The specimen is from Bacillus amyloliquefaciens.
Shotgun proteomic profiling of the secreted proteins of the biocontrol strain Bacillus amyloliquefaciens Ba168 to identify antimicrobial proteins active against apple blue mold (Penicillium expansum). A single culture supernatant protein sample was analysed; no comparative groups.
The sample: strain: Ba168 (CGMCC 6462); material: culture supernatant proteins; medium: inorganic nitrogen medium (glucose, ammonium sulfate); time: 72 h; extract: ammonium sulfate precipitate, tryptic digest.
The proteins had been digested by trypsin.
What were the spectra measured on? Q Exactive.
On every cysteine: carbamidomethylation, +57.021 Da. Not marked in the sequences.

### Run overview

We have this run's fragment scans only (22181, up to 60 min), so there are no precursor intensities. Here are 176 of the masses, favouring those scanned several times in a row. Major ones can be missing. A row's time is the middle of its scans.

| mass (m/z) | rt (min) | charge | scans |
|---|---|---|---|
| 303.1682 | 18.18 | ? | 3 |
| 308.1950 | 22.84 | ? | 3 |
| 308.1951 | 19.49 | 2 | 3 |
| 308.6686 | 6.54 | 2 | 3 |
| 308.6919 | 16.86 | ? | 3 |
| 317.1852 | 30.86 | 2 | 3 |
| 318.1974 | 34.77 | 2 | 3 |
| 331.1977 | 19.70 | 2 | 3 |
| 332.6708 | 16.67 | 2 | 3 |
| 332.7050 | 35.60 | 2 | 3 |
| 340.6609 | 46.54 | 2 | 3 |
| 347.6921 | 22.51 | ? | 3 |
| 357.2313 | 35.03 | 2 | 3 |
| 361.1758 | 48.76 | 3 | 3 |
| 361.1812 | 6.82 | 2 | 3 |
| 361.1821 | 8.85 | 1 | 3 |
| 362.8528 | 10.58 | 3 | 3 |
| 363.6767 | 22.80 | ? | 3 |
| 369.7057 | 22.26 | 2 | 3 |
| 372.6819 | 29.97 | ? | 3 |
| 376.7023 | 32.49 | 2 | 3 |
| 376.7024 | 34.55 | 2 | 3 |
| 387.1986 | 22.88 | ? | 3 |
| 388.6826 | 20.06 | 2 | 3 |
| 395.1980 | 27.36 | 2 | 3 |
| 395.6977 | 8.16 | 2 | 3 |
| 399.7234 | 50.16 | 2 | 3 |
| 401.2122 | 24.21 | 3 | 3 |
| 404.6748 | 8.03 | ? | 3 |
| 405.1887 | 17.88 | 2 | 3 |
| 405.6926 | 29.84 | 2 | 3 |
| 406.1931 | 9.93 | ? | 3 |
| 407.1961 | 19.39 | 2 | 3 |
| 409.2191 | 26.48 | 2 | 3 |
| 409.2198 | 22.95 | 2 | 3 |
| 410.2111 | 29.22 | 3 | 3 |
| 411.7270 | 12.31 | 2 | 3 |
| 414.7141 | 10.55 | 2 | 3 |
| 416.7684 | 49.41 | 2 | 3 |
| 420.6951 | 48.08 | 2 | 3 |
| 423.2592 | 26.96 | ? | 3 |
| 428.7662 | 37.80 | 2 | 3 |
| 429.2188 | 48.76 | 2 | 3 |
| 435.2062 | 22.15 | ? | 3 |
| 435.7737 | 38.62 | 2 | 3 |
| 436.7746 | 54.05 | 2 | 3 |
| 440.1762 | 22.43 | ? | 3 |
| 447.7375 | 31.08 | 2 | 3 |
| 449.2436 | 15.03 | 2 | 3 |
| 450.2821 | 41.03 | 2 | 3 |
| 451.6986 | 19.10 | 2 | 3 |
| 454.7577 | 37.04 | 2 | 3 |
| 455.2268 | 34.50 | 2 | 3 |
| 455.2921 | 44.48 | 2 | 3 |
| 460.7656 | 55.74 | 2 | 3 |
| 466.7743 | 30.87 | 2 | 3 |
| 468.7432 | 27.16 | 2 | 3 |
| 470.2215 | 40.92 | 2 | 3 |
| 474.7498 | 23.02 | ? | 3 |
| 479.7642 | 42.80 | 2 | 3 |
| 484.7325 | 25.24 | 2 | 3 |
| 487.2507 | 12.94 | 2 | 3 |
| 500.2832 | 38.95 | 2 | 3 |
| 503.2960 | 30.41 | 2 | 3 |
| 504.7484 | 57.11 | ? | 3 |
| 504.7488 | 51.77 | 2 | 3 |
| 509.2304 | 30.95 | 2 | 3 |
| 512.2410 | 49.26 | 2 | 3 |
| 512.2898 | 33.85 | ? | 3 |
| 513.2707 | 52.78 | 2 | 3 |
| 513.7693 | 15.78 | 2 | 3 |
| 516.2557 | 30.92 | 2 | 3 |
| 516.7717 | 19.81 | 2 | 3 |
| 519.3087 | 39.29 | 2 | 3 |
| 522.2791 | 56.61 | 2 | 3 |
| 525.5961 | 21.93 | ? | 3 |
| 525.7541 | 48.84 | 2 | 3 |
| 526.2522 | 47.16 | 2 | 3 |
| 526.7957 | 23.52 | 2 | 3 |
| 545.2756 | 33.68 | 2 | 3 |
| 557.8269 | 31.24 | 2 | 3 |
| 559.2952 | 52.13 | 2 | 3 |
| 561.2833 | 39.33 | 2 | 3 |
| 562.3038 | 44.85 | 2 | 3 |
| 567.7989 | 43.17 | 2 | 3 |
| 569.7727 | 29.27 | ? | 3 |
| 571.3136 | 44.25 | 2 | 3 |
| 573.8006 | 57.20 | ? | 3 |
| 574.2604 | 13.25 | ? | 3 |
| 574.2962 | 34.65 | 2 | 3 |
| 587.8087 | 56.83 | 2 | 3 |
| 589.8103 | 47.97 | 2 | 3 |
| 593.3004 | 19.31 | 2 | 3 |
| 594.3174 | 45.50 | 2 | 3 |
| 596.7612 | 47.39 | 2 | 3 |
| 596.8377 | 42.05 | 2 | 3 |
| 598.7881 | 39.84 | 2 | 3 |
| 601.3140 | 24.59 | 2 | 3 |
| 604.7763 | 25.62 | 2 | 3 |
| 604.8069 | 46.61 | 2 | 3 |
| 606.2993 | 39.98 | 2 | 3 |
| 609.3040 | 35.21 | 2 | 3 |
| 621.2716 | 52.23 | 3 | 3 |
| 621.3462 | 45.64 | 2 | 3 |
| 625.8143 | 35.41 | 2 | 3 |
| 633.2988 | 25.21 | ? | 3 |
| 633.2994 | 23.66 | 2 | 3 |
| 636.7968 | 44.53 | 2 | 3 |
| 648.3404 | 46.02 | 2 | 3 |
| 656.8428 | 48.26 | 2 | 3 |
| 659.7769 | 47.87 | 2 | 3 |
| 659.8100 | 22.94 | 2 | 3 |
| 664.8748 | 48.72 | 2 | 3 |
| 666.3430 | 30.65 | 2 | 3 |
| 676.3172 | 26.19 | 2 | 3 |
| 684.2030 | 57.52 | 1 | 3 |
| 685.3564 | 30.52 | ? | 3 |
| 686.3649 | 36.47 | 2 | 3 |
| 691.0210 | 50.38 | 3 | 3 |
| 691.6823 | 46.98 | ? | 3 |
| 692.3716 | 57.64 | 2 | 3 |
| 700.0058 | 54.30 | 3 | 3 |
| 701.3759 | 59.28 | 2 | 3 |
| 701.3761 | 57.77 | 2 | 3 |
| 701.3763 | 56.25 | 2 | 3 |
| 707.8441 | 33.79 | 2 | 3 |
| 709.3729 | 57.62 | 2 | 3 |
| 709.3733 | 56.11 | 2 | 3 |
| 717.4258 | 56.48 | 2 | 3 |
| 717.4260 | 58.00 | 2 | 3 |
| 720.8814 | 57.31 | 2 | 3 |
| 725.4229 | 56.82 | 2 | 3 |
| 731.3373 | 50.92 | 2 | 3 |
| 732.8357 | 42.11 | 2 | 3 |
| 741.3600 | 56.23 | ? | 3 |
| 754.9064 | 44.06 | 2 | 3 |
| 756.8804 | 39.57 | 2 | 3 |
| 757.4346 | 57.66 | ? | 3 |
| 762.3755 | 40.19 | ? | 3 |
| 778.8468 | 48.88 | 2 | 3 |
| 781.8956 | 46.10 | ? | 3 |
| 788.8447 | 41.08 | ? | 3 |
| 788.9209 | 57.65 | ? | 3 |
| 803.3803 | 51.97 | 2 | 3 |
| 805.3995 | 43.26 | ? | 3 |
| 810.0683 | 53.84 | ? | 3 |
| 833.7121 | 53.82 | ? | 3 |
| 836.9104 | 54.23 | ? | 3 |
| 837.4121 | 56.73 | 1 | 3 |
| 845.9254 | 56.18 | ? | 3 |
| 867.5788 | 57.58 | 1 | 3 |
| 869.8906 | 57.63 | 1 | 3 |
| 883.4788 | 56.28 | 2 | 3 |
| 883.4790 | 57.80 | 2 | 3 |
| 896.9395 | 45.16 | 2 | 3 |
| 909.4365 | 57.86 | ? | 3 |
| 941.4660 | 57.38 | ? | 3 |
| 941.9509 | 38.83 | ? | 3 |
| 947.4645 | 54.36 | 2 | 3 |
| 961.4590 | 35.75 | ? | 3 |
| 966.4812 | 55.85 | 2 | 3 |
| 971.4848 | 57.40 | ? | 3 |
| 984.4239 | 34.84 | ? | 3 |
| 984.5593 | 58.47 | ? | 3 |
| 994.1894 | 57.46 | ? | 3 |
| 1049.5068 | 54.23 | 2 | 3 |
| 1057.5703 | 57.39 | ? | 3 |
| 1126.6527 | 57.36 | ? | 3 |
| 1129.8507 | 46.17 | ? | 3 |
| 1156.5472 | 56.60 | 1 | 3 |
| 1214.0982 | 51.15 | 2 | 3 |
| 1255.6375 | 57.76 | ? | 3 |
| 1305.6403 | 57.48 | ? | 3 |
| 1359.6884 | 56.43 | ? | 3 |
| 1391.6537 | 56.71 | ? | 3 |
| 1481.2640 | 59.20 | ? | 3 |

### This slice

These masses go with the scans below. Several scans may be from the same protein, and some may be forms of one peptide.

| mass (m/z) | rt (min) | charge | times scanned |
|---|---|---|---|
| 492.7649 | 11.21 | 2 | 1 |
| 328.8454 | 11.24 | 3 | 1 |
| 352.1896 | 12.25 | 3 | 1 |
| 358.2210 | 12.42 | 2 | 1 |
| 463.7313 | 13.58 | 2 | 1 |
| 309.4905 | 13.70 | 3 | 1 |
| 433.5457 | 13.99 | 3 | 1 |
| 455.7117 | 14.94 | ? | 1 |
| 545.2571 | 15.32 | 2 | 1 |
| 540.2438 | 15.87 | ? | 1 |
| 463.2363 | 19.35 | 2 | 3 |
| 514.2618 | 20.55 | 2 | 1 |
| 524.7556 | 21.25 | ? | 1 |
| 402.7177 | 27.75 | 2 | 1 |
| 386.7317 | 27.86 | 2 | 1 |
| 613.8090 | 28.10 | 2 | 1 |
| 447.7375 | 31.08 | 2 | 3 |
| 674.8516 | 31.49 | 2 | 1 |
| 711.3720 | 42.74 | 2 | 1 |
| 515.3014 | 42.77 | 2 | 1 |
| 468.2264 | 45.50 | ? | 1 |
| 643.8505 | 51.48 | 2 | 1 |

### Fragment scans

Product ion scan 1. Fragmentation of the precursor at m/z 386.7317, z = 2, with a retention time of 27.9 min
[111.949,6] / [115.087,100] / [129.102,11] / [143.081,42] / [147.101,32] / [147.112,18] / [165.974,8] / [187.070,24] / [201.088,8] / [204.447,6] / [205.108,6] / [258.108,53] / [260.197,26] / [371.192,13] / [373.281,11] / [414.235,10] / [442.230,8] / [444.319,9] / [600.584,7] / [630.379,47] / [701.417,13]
Identified fragments: y1 +K at 147.11, y2 +L at 260.20, y3 +L at 373.28, y4 +A at 444.32, y6 +GE at 630.38, y7 +A at 701.42, b2 +AA at 143.08, y1-18 at 129.10, a2 at 115.09, int(GE) at 187.07, int(EA) at 201.09, int(AGE) at 258.11, int(GEAL) at 371.19
Top candidate: AAGEALLK (0.99)
Protein: YhzD family protein (PV946_11530, A0AAP3YF28)

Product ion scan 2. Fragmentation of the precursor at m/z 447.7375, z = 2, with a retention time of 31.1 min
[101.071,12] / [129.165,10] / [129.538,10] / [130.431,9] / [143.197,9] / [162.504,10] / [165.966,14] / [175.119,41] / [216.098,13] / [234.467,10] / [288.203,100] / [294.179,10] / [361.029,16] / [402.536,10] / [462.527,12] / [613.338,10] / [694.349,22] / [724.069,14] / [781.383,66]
Identified fragments: y1 +R at 175.12, y2 +I at 288.20, y5 +QYD at 694.35, y6 +S at 781.38, int(SQ) at 216.10, Imm-Q at 101.07
Top candidate: LSQYDIR (0.80)
Protein: Glutathione hydrolase proenzyme (ggt, A0AAP4DGA4), if the peptide is right

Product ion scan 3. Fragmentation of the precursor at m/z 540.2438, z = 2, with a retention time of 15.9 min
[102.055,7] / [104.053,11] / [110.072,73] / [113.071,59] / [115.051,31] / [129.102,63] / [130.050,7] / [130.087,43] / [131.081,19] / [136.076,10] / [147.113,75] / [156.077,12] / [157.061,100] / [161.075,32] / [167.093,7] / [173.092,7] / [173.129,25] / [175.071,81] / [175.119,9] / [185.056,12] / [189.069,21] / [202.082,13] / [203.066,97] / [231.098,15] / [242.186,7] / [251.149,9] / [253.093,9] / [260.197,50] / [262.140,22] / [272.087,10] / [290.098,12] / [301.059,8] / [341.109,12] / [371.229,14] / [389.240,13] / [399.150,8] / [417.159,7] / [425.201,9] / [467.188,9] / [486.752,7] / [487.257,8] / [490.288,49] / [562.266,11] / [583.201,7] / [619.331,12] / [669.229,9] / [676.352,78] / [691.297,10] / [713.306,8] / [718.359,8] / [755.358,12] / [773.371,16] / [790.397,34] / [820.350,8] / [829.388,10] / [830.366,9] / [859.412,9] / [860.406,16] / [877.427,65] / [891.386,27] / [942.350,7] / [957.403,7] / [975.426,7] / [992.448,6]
Identified fragments: y1 +K at 147.11, y2 +L at 260.20, y3 +E at 389.24, y4 +T at 490.29, y5 +E at 619.33, y6 +G at 676.35, y7 +N at 790.40, y8 +S at 877.43, y9 +D at 992.45, b2 +SD at 203.07, b3 +S at 290.10, y1-18 at 129.10, y1-17 at 130.09, y2-18 at 242.19, y3-18 at 371.23, y7-17 at 773.37, y8-18 at 859.41, y8-17 at 860.41, y9-17 at 975.43, b2-18 at 185.06, b3-18 at 272.09, a2 at 175.07, int(SN) at 202.08, int(ET) at 231.10, int(GETE) at 417.16, Imm-E at 102.06
Top candidate: SDSNGETELK (0.99)
Protein: Flagellar hook-associated protein FlgL (flgL, A0AAP3YCN4)

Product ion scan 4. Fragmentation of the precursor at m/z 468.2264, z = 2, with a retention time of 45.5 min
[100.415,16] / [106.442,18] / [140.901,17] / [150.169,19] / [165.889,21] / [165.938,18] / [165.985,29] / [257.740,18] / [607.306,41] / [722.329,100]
Identified fragments: y5 at 607.31, y6 +D at 722.33
Top candidate: GGVDGLMMR (0.90)
Protein: Quinol oxidase subunit 1 (qoxB, A0AAP3YE64)

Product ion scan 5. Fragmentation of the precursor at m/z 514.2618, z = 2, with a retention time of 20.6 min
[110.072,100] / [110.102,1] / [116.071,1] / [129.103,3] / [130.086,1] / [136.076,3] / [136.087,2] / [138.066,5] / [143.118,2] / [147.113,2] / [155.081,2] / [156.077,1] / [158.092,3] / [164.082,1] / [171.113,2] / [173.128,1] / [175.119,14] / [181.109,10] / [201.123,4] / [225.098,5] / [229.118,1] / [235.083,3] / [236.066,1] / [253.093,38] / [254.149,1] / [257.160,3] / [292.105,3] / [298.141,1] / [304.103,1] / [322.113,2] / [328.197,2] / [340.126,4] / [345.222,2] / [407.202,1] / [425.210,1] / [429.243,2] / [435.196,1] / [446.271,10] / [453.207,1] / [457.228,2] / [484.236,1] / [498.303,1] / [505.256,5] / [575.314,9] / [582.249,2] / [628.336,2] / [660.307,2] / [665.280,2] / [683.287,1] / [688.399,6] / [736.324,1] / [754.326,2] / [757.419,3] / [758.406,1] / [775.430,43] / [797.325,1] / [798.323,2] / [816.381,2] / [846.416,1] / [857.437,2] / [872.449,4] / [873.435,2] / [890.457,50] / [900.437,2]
Identified fragments: y1 +R at 175.12, y3 +AV at 345.22, y4 +T at 446.27, y5 +E at 575.31, y6 +I at 688.40, y7 +S at 775.43, y8 +D at 890.46, b2 +HD at 253.09, b3 +S at 340.13, b4 +I at 453.21, b5 +E at 582.25, y1-17 at 158.09, y2-17 at 257.16, y3-17 at 328.20, y4-17 at 429.24, y7-18 at 757.42, y7-17 at 758.41, y8-18 at 872.45, y8-17 at 873.44, b2-18 at 235.08, b3-18 at 322.11, b4-18 at 435.20, b6-18 at 665.28, b7-18 at 736.32, a2 at 225.10, prec-18^2 at 505.26, int(AV-28) at 143.12, int(AV) at 171.11, int(SI-28) at 173.13, int(SI) at 201.12, Imm-H at 110.07
Top candidate: HDSIETAVR (0.99)
Protein: Acetoin utilization AcuB family protein (PV946_04455, A0AAP3YCF9)

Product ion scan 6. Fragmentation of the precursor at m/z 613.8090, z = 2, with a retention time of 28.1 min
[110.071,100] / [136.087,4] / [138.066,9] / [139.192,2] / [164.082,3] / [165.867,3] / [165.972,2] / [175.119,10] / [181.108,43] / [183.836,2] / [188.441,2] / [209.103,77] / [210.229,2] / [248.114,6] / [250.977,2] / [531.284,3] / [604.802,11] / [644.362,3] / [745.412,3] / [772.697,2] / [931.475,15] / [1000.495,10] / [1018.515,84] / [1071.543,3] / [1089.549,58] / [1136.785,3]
Identified fragments: y1 +R at 175.12, y4 +LNE at 531.28, y5 +L at 644.36, y6 +T at 745.41, y8 +GE at 931.48, y9 +S at 1018.52, y10 +A at 1089.55, b2 +HA at 209.10, y9-18 at 1000.50, y10-18 at 1071.54, a2 at 181.11, prec-18^2 at 604.80, Imm-H at 110.07
Top candidate: HASGETLLNER (0.99)
Protein: YhzD family protein (PV946_11530, A0AAP3YF28)

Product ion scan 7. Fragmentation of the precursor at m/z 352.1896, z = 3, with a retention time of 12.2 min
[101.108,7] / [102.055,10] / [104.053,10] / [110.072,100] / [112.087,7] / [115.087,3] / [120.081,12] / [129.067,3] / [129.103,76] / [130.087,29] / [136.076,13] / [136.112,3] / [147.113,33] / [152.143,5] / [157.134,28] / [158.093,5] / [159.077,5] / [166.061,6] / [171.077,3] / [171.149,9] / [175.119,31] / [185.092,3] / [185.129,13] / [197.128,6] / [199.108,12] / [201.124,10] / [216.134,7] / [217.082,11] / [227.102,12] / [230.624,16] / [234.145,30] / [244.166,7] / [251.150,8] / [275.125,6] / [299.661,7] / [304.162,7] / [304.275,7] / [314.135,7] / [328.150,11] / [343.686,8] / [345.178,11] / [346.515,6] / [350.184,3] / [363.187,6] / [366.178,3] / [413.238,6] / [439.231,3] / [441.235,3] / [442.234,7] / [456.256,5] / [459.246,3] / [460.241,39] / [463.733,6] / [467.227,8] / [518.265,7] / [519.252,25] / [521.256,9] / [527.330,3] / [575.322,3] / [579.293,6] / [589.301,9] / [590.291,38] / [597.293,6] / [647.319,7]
Identified fragments: y1 +K at 147.11, y2 +S at 234.15, y3 +E at 363.19, y4 +P at 460.24, y4^2 at 230.62, y5 +H at 597.29, y8^2 +TDI at 463.73, b3 +KTD at 345.18, y1-18 at 129.10, y1-17 at 130.09, y2-18 at 216.13, y4-18 at 442.23, y5-18 at 579.29, b3-17 at 328.15, b4-17 at 441.24, a1 at 101.11, prec-17^3 at 346.52, int(PES) at 314.14, int(DIH) at 366.18, int(TDIH) at 467.23, Imm-E at 102.06, Imm-H at 110.07
Top candidate: KTDIHPESK (0.99)
Protein: Quinol oxidase subunit 1 (qoxB, A0AAP3YE64)

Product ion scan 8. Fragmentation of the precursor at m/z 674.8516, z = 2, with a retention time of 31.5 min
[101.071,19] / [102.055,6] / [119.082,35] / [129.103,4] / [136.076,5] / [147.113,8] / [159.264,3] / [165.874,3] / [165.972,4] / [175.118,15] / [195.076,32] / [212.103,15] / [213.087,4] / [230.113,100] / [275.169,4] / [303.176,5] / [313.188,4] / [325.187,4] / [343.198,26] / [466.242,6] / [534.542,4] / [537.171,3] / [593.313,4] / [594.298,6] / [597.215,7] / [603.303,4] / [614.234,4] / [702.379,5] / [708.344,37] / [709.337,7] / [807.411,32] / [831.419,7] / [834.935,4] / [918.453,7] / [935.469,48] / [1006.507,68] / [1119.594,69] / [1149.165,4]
Identified fragments: y1 +R at 175.12, y2 +Q at 303.18, y3 +Y at 466.24, y4 +Q at 594.30, y5 +N at 708.34, y6 +V at 807.41, y7 +Q at 935.47, y8 +A at 1006.51, y9 +L at 1119.59, b2 +TQ at 230.11, b3 +L at 343.20, y7-17 at 918.45, b2-18 at 212.10, b2-17 at 213.09, b3-18 at 325.19, int(QLA) at 313.19, Imm-Q at 101.07, Imm-Y at 136.08
Top candidate: TQLAQVNQYQR (0.99)
Protein: Flagellar hook-associated protein FlgL (flgL, A0AAP3YCN4)

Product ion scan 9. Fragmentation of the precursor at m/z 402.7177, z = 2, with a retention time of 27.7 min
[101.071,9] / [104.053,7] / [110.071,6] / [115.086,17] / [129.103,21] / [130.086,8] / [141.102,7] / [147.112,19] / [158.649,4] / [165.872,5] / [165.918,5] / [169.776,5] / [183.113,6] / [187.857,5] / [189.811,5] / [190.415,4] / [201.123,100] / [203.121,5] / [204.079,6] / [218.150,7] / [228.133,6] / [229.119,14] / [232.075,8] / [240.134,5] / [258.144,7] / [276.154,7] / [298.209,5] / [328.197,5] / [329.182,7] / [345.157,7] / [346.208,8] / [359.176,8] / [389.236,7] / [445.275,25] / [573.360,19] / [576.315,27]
Identified fragments: y1 +K at 147.11, y2 +A at 218.15, y3 +Q at 346.21, y4 +V at 445.28, y5 +M at 576.32, b2 +DL at 229.12, y1-18 at 129.10, y1-17 at 130.09, y3-18 at 328.20, y3-17 at 329.18, a2 at 201.12, int(VQ) at 228.13, int(MVQ) at 359.18, Imm-Q at 101.07, Imm-M at 104.05
Top candidate: DLMVQAK (0.95)
Protein: Flagellar hook-associated protein FlgL (flgL, A0AAP3YCN4)

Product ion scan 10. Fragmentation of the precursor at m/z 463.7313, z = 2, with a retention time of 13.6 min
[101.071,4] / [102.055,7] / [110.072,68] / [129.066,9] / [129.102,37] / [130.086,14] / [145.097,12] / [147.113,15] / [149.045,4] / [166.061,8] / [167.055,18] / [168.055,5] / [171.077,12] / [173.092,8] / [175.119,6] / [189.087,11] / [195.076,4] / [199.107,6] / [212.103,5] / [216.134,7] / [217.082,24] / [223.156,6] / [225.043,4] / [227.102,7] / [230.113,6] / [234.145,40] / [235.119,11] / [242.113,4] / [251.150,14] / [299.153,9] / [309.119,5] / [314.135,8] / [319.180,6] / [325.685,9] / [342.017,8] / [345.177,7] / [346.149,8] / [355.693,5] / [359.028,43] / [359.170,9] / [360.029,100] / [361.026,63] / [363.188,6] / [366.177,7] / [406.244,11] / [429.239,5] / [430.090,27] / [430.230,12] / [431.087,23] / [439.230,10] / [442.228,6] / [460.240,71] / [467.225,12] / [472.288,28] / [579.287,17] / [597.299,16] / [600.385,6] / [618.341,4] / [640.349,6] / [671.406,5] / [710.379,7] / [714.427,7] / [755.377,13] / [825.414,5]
Relative to scan 7, the neutral mass is about 128.10 Da lighter. The peaks in common include scan 7's y1, y2, y3, y4 and y5. Shifted by that mass: scan 7's b3 to 217.08 (b2 here).
Identified fragments: y1 +K at 147.11, y2 +S at 234.15, y3 +E at 363.19, y4 +P at 460.24, y5 +H at 597.30, y5^2 at 299.15, y6 +I at 710.38, y6^2 at 355.69, y7 +D at 825.41, b2 +TD at 217.08, b4 +IH at 467.23, y1-18 at 129.10, y1-17 at 130.09, y2-18 at 216.13, y3-18 at 345.18, y4-18 at 442.23, y5-18 at 579.29, a2 at 189.09, a4 at 439.23, int(PES) at 314.14, int(DIH) at 366.18, Imm-E at 102.06, Imm-H at 110.07
Top candidate: TDIHPESK (0.99)
Protein: Quinol oxidase subunit 1 (qoxB, A0AAP3YE64)

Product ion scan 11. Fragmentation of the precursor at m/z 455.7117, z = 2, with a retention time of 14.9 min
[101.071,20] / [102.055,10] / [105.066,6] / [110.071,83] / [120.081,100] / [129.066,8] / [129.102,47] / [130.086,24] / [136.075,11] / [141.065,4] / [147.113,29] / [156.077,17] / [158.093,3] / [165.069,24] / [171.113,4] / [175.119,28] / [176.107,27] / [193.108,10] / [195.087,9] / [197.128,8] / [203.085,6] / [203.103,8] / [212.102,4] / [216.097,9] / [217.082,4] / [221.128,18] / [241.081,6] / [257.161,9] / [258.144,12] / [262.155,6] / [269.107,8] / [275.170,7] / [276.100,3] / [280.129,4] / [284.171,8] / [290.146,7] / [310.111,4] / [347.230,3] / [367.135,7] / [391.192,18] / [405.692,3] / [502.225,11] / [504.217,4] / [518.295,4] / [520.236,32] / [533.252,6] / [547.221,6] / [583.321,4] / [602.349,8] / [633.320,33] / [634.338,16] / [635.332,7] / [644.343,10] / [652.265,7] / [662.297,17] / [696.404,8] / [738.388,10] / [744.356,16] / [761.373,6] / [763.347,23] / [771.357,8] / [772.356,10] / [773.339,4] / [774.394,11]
Identified fragments: y1 +K at 147.11, y2 +Q at 275.17, y4 +EE at 533.25, y5 +E at 662.30, y6 +T at 763.35, y1-18 at 129.10, y1-17 at 130.09, y2-18 at 257.16, y2-17 at 258.14, a2 at 221.13, Imm-Q at 101.07, Imm-E at 102.06, Imm-F at 120.08
Top candidate: FTEEEQK (0.90)
Protein: Antirepressor AbbA (BKP66_02440, A0AAP7NBH8)
Looks chimeric with: HGDGPTSLK/2 at m/z 456.23, with b2 at 195.09, b3 at 310.11, y3 at 347.23, b4 at 367.14, y6 at 602.35, b7 at 652.27, y8 at 774.39

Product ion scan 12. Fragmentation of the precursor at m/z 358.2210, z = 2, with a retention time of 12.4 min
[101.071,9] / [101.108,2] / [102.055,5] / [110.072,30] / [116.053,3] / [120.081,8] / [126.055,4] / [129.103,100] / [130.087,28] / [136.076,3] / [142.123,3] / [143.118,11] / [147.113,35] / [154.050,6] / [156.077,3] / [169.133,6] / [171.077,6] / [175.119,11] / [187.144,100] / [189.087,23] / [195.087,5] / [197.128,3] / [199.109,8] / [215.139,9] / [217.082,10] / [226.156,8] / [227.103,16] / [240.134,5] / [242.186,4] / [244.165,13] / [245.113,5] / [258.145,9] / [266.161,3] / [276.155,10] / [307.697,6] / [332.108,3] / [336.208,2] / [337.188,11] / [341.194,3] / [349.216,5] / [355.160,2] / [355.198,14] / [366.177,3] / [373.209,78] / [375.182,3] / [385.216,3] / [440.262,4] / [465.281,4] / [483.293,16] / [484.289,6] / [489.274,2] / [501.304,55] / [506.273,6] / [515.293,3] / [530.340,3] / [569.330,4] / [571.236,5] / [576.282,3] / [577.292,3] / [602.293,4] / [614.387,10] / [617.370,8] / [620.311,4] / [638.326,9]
Identified fragments: -
Top candidate: no reliable match

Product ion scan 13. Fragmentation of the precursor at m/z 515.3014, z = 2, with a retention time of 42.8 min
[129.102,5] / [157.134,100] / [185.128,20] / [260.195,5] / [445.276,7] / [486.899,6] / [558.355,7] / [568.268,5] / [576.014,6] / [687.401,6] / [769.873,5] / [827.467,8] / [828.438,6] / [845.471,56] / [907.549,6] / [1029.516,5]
Identified fragments: y2 +LK at 260.20, y4 +GQ at 445.28, y5 +I at 558.36, y6 +E at 687.40, y8 +GT at 845.47, b2 +AI at 185.13, y1-18 at 129.10, y8-18 at 827.47, y8-17 at 828.44, a2 at 157.13
Top candidate: AIGTEIGQLK (0.99)
Protein: Flagellar hook-associated protein FlgL (flgL, A0AAP3YCN4)

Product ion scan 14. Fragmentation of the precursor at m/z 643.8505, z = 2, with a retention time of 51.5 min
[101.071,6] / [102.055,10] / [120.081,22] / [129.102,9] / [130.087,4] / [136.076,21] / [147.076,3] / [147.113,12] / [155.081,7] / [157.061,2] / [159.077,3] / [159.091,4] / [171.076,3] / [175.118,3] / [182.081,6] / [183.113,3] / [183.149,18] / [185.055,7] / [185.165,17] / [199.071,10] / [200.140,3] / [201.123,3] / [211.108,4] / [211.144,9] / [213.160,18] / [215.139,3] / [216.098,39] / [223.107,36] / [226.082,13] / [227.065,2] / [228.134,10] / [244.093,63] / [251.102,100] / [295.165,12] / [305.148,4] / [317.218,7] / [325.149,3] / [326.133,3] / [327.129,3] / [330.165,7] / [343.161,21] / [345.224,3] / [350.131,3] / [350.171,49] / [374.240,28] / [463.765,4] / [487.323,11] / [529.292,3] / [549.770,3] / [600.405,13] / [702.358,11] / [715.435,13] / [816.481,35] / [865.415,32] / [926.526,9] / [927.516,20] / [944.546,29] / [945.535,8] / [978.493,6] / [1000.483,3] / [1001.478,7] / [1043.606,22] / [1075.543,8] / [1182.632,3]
Identified fragments: y1 +K at 147.11, y3 +GI at 317.22, y4 +G at 374.24, y5 +I at 487.32, y6 +L at 600.41, y7 +D at 715.44, y8 +T at 816.48, y9 +Q at 944.55, y10 +V at 1043.61, b2 +NE at 244.09, b3 +V at 343.16, y1-18 at 129.10, y1-17 at 130.09, y9-18 at 926.53, y9-17 at 927.52, y9-18^2 at 463.77, b2-18 at 226.08, b2-17 at 227.07, b3-18 at 325.15, b3-17 at 326.13, a2 at 216.10, int(VQ-28) at 200.14, int(VQ) at 228.13, int(TDL) at 330.17, Imm-Q at 101.07, Imm-E at 102.06
Top candidate: NEVQTDLIGGIK (0.99)
Protein: ATP synthase subunit delta (atpH, A0A0D7XQ53)

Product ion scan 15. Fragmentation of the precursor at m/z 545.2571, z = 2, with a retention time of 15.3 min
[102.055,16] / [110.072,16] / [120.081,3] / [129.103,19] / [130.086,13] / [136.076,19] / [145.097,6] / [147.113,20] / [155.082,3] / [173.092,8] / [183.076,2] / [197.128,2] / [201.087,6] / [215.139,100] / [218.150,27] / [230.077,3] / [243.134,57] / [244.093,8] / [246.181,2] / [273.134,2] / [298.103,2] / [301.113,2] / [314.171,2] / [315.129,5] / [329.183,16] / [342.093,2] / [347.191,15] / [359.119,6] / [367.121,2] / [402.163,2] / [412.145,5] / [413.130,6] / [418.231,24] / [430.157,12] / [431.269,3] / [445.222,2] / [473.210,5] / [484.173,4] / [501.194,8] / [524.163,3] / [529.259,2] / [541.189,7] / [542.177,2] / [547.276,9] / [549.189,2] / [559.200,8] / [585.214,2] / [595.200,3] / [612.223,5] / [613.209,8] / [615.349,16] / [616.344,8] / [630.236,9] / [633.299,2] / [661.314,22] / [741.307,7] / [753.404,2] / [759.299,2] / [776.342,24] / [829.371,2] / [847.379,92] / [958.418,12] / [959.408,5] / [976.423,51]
Identified fragments: y1 +K at 147.11, y2 +A at 218.15, y3 +E at 347.19, y4 +A at 418.23, y5 +E at 547.28, y6 +N at 661.31, y7 +D at 776.34, y8 +A at 847.38, y9 +E at 976.42, b2 +IE at 243.13, b3 +A at 314.17, y1-18 at 129.10, y1-17 at 130.09, y3-18 at 329.18, y5-18 at 529.26, y8-18 at 829.37, y9-18 at 958.42, a2 at 215.14, int(EA-28) at 173.09, int(EA-18) at 183.08, int(EA) at 201.09, int(DN) at 230.08, int(NE) at 244.09, int(ADN) at 301.11, int(NEA) at 315.13, int(DNE) at 359.12, int(EADN) at 430.16, Imm-E at 102.06
Top candidate: IEADNEAEAK (0.99)
Protein: YhzD family protein (PV946_11530, A0AAP3YF28)

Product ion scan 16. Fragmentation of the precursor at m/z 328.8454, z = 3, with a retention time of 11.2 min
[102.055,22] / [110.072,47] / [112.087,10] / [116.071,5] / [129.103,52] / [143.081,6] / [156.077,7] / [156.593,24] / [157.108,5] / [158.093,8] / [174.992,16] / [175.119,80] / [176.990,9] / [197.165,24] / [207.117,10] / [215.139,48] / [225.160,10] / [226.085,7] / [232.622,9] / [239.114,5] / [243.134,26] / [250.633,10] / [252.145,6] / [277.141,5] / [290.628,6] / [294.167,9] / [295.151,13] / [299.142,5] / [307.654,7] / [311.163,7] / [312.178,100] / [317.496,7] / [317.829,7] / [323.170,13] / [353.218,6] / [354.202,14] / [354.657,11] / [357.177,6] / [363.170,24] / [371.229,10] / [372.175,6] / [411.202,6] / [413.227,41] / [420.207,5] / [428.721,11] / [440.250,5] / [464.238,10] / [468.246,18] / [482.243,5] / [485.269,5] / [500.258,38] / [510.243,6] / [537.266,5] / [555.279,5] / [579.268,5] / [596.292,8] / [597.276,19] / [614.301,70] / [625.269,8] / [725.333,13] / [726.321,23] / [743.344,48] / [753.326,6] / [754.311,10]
Identified fragments: y1 +R at 175.12, y2 +H at 312.18, y2^2 at 156.59, y3 +T at 413.23, y3^2 at 207.12, y4 +S at 500.26, y4^2 at 250.63, y5 +N at 614.30, y5^2 at 307.65, y6 +E at 743.34, y6^2 at 372.18, y7^2 +L at 428.72, b3 +KLE at 371.23, b4 +N at 485.27, y1-18 at 157.11, y1-17 at 158.09, y2-18 at 294.17, y2-17 at 295.15, y4-18 at 482.24, y5-18 at 596.29, y5-17 at 597.28, y5-17^2 at 299.14, y6-18 at 725.33, y6-17 at 726.32, y6-18^2 at 363.17, y7-17^2 at 420.21, b2-17 at 225.16, b3-18 at 353.22, b3-17 at 354.20, b4-17 at 468.25, b5-17 at 555.28, prec-17^3 at 323.17, int(LE-28) at 215.14, int(TH) at 239.11, int(LE) at 243.13, int(LEN) at 357.18, Imm-E at 102.06, Imm-H at 110.07, Imm-R-17 at 112.09
Top candidate: KLENSTHR (0.99)
Protein: YhzD family protein (PV946_11530, A0AAP3YF28)

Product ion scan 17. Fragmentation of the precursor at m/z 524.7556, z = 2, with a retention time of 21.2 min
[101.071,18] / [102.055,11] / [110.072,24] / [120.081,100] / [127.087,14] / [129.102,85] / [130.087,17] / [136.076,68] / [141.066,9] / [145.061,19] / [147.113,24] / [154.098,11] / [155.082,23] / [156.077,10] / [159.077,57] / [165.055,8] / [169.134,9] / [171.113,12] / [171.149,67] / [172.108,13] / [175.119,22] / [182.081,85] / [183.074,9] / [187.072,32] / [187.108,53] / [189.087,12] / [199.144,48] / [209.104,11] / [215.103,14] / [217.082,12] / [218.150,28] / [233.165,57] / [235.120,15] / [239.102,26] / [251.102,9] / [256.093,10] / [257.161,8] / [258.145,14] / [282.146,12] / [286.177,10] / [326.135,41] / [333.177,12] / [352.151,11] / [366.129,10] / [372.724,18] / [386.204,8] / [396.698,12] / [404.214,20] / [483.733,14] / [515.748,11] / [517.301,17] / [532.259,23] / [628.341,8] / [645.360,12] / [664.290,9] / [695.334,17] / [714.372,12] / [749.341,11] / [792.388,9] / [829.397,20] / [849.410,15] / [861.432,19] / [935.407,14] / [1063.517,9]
Identified fragments: y1 +K at 147.11, y3 +EQ at 404.21, y6 +GSF at 695.33, y7 +P at 792.39, y7^2 at 396.70, y8 +G at 849.41, y1-18 at 129.10, y1-17 at 130.09, y2-18 at 257.16, y2-17 at 258.15, y3-18 at 386.20, b2-17 at 183.07, a1 at 101.07, a2 at 172.11, prec-18^2 at 515.75, Imm-E at 102.06, Imm-F at 120.08
Top candidate: QAGPGSFEQK (0.99)
Protein: Acetoin utilization AcuB family protein (PV946_04455, A0AAP3YCF9)

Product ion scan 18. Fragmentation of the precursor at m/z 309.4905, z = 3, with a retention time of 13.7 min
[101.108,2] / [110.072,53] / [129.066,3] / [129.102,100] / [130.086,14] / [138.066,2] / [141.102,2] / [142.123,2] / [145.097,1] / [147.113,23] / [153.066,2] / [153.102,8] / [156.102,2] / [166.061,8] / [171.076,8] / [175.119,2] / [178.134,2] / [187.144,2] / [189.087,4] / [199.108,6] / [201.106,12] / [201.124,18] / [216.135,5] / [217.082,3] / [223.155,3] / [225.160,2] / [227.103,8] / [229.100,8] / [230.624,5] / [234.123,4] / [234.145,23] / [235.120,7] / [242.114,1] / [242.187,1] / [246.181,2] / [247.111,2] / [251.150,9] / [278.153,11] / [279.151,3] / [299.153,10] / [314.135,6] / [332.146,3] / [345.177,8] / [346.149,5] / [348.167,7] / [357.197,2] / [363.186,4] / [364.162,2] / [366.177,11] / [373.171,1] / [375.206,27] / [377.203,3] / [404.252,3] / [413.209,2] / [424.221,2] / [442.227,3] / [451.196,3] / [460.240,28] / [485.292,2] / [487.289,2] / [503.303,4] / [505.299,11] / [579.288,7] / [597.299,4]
The same neutral mass as scan 10, at another charge and at about the same time. The peaks in common include scan 10's b2, y1, y2, y3, y4, y5 and y5^2.
Identified fragments: y1 +K at 147.11, y2 +S at 234.15, y3 +E at 363.19, y4 +P at 460.24, y4^2 at 230.62, y5 +H at 597.30, y5^2 at 299.15, y7^2 +DI at 413.21, b2 +TD at 217.08, y1-18 at 129.10, y1-17 at 130.09, y2-18 at 216.14, y3-18 at 345.18, y4-18 at 442.23, y5-18 at 579.29, a2 at 189.09, int(PES) at 314.14, int(HPE-18) at 346.15, int(HPE) at 364.16, int(DIH) at 366.18, int(HPES) at 451.20, Imm-K at 101.11, Imm-H at 110.07
Top candidate: TDIHPESK (0.99)
Protein: Quinol oxidase subunit 1 (qoxB, A0AAP3YE64)

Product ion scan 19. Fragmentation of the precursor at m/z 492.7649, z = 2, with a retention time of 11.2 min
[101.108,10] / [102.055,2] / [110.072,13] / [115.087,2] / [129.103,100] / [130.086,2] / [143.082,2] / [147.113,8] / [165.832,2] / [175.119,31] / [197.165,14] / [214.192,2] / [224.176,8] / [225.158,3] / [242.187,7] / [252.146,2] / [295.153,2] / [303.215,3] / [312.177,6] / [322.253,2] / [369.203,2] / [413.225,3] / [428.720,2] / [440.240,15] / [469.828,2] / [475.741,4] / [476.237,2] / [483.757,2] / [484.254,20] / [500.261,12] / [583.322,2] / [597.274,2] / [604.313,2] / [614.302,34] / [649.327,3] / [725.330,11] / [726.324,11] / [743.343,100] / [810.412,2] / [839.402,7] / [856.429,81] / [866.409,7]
The same neutral mass as scan 16, at another charge and at about the same time. Shared peaks include that scan's y1, y2, y3, y4, y5, y6 and y7^2.
Identified fragments: y1 +R at 175.12, y2 +H at 312.18, y3 +T at 413.23, y4 +S at 500.26, y5 +N at 614.30, y6 +E at 743.34, y7 +L at 856.43, y7^2 at 428.72, b2 +KL at 242.19, b7 at 810.41, y2-17 at 295.15, y5-17 at 597.27, y6-18 at 725.33, y6-17 at 726.32, y7-17 at 839.40, b2-18 at 224.18, b2-17 at 225.16, a1 at 101.11, a2 at 214.19, prec-18^2 at 483.76, prec-17^2 at 484.25, Imm-E at 102.06, Imm-H at 110.07
Top candidate: KLENSTHR (0.99)
Protein: YhzD family protein (PV946_11530, A0AAP3YF28)

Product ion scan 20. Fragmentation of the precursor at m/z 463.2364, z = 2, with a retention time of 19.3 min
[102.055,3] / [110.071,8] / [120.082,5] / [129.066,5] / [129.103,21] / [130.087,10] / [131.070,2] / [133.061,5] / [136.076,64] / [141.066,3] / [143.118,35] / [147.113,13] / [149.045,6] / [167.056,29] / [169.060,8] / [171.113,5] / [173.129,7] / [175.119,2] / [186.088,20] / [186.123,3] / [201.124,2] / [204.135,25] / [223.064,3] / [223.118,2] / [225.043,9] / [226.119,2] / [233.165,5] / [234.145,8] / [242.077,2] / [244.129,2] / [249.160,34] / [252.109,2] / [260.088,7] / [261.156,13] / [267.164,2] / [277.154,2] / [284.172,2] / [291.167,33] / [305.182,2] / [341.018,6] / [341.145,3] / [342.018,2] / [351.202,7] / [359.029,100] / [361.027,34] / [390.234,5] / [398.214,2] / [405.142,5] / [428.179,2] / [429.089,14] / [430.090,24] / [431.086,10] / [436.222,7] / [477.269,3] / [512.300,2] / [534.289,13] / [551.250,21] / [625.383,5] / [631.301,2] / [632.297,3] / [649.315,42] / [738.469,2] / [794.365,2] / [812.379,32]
Identified fragments: y1 +K at 147.11, y2 +G at 204.14, y3 +S at 291.17, y4 +V at 390.23, y5 +S at 477.27, y6 +G at 534.29, y7 +D at 649.32, y8 +Y at 812.38, b2 +IY at 277.15, y1-18 at 129.10, y1-17 at 130.09, y2-18 at 186.12, y7-18 at 631.30, y8-18 at 794.37, a2 at 249.16, int(GSV-18) at 226.12, int(DGS-18) at 242.08, int(GSV) at 244.13, int(DGS) at 260.09, Imm-Y at 136.08
Top candidate: IYDGSVSGK (0.99)
Protein: ATP synthase subunit delta (atpH, A0A0D7XQ53)

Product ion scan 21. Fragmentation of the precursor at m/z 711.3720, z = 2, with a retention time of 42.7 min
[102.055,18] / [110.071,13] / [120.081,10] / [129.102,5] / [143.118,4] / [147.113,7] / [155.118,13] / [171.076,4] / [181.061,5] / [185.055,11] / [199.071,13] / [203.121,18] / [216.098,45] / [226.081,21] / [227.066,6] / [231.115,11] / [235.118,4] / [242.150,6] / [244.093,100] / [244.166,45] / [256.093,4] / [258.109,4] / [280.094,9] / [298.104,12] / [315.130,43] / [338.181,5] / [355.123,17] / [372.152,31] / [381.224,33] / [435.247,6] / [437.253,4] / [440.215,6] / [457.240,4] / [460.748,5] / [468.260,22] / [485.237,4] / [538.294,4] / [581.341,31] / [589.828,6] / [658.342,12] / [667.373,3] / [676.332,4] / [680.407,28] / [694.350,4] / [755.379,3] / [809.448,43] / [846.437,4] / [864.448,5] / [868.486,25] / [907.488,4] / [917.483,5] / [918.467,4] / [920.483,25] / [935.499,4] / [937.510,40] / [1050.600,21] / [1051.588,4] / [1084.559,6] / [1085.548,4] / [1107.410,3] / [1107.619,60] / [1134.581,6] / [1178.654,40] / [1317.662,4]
Identified fragments: y1 +K at 147.11, y2 +P at 244.17, y3 +H at 381.22, y4 +S at 468.26, y5 +L at 581.34, y6 +V at 680.41, y7 +E at 809.45, y8 +Q at 937.51, y9 +L at 1050.60, y10 +G at 1107.62, y11 +A at 1178.65, y11^2 at 589.83, b2 +NE at 244.09, b3 +A at 315.13, b4 +G at 372.15, b5 +L at 485.24, y1-18 at 129.10, y8-17 at 920.48, y8-17^2 at 460.75, b2-18 at 226.08, b2-17 at 227.07, b3-17 at 298.10, b4-17 at 355.12, a2 at 216.10, a5 at 457.24, int(HP) at 235.12, int(LQ) at 242.15, int(QE) at 258.11, int(LSH) at 338.18, int(VLSH) at 437.25, Imm-E at 102.06, Imm-H at 110.07
Top candidate: NEAGLQEVLSHPK (0.99)
Protein: ATP synthase subunit delta (atpH, A0A0D7XQ53)

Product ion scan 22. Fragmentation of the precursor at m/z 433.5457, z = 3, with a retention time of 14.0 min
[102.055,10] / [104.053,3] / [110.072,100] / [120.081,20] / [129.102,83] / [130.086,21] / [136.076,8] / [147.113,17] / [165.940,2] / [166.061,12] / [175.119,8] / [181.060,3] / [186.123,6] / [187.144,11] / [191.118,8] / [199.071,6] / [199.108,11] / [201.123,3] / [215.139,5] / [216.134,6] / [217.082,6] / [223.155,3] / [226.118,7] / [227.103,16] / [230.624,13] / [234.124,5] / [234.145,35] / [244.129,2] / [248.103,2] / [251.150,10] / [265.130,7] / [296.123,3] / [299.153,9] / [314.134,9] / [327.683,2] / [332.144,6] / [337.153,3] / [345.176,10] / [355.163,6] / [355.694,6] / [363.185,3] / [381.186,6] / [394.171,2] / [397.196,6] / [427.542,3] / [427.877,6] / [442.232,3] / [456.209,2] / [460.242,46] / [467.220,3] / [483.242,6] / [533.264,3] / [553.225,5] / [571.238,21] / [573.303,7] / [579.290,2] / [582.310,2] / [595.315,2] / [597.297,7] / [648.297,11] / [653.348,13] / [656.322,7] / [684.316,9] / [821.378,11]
Against scan 7, this peptide measures about 244.07 Da heavier. The peaks in common include scan 7's y1, y2, y3, y4, y4^2 and y5.
Identified fragments: y1 +K at 147.11, y2 +S at 234.15, y3 +E at 363.19, y4 +P at 460.24, y4^2 at 230.62, y5 +H at 597.30, y5^2 at 299.15, y6^2 +I at 355.69, y1-18 at 129.10, y1-17 at 130.09, y2-18 at 216.13, y4-18 at 442.23, y5-18 at 579.29, b3-18 at 355.16, b4-18 at 456.21, b5-18 at 571.24, b6-18 at 684.32, b7-18 at 821.38, a1 at 102.06, a2 at 217.08, a3 at 345.18, prec-18^3 at 427.54, prec-17^3 at 427.88, int(PE-28) at 199.11, int(IH-28) at 223.16, int(PE) at 227.10, int(DK) at 244.13, int(IH) at 251.15, int(PES-18) at 296.12, int(PES) at 314.13, Imm-H at 110.07
Top candidate: EDKTDIHPESK (0.99)
Protein: Quinol oxidase subunit 1 (qoxB, A0AAP3YE64)

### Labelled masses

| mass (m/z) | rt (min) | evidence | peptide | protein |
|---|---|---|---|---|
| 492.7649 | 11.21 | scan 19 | KLENSTHR | YhzD family protein (A0AAP3YF28) |
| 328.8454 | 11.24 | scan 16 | KLENSTHR | YhzD family protein (A0AAP3YF28) |
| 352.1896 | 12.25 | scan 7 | KTDIHPESK | qoxB |
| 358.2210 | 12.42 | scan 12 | no label | - |
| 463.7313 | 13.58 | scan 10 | TDIHPESK | qoxB |
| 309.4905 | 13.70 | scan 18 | TDIHPESK | qoxB |
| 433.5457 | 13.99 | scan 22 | EDKTDIHPESK | qoxB |
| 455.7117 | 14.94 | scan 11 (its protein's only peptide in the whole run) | FTEEEQK | Antirepressor AbbA (A0AAP7NBH8) (rests on one peptide) |
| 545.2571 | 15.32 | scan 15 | IEADNEAEAK | YhzD family protein (A0AAP3YF28) |
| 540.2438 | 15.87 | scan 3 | SDSNGETELK | flgL |
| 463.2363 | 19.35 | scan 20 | IYDGSVSGK | atpH |
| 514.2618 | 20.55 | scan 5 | HDSIETAVR | Acetoin utilization AcuB family protein (A0AAP3YCF9) |
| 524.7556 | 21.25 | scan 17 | QAGPGSFEQK | Acetoin utilization AcuB family protein (A0AAP3YCF9) |
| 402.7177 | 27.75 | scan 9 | DLMVQAK | flgL |
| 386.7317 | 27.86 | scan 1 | AAGEALLK | YhzD family protein (A0AAP3YF28) |
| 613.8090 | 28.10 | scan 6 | HASGETLLNER | YhzD family protein (A0AAP3YF28) |
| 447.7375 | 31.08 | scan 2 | LSQYDIR (uncertain) | ggt, if the peptide is right |
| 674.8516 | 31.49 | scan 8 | TQLAQVNQYQR | flgL |
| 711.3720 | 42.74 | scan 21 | NEAGLQEVLSHPK | atpH |
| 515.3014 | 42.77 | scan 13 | AIGTEIGQLK | flgL |
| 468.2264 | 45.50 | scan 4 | GGVDGLMMR | qoxB |
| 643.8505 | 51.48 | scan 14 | NEVQTDLIGGIK | atpH |

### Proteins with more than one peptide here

- Scans 1, 6, 15, 16 and 19: 4 peptides of YhzD family protein (PV946_11530, A0AAP3YF28). These scans cover residues 10-38 and 41-48 of its 61 residues.
- Scans 3, 8, 9 and 13: 4 peptides of Flagellar hook-associated protein FlgL (flgL, A0AAP3YCN4). These scans cover residues 54-64 and 92-118 of its 305 residues.
- Scans 4, 7, 10, 18 and 22: 4 peptides of Quinol oxidase subunit 1 (qoxB, A0AAP3YE64). These scans cover residues 71-79 and 566-576 of its 649 residues.
- Scans 5 and 17: 2 peptides of Acetoin utilization AcuB family protein (PV946_04455, A0AAP3YCF9). These scans cover residues 17-25 and 55-64 of its 214 residues.
- Scans 14, 20 and 21: 3 peptides of ATP synthase subunit delta (atpH, A0A0D7XQ53). These scans cover residues 40-52, 142-153 and 160-168 of its 181 residues.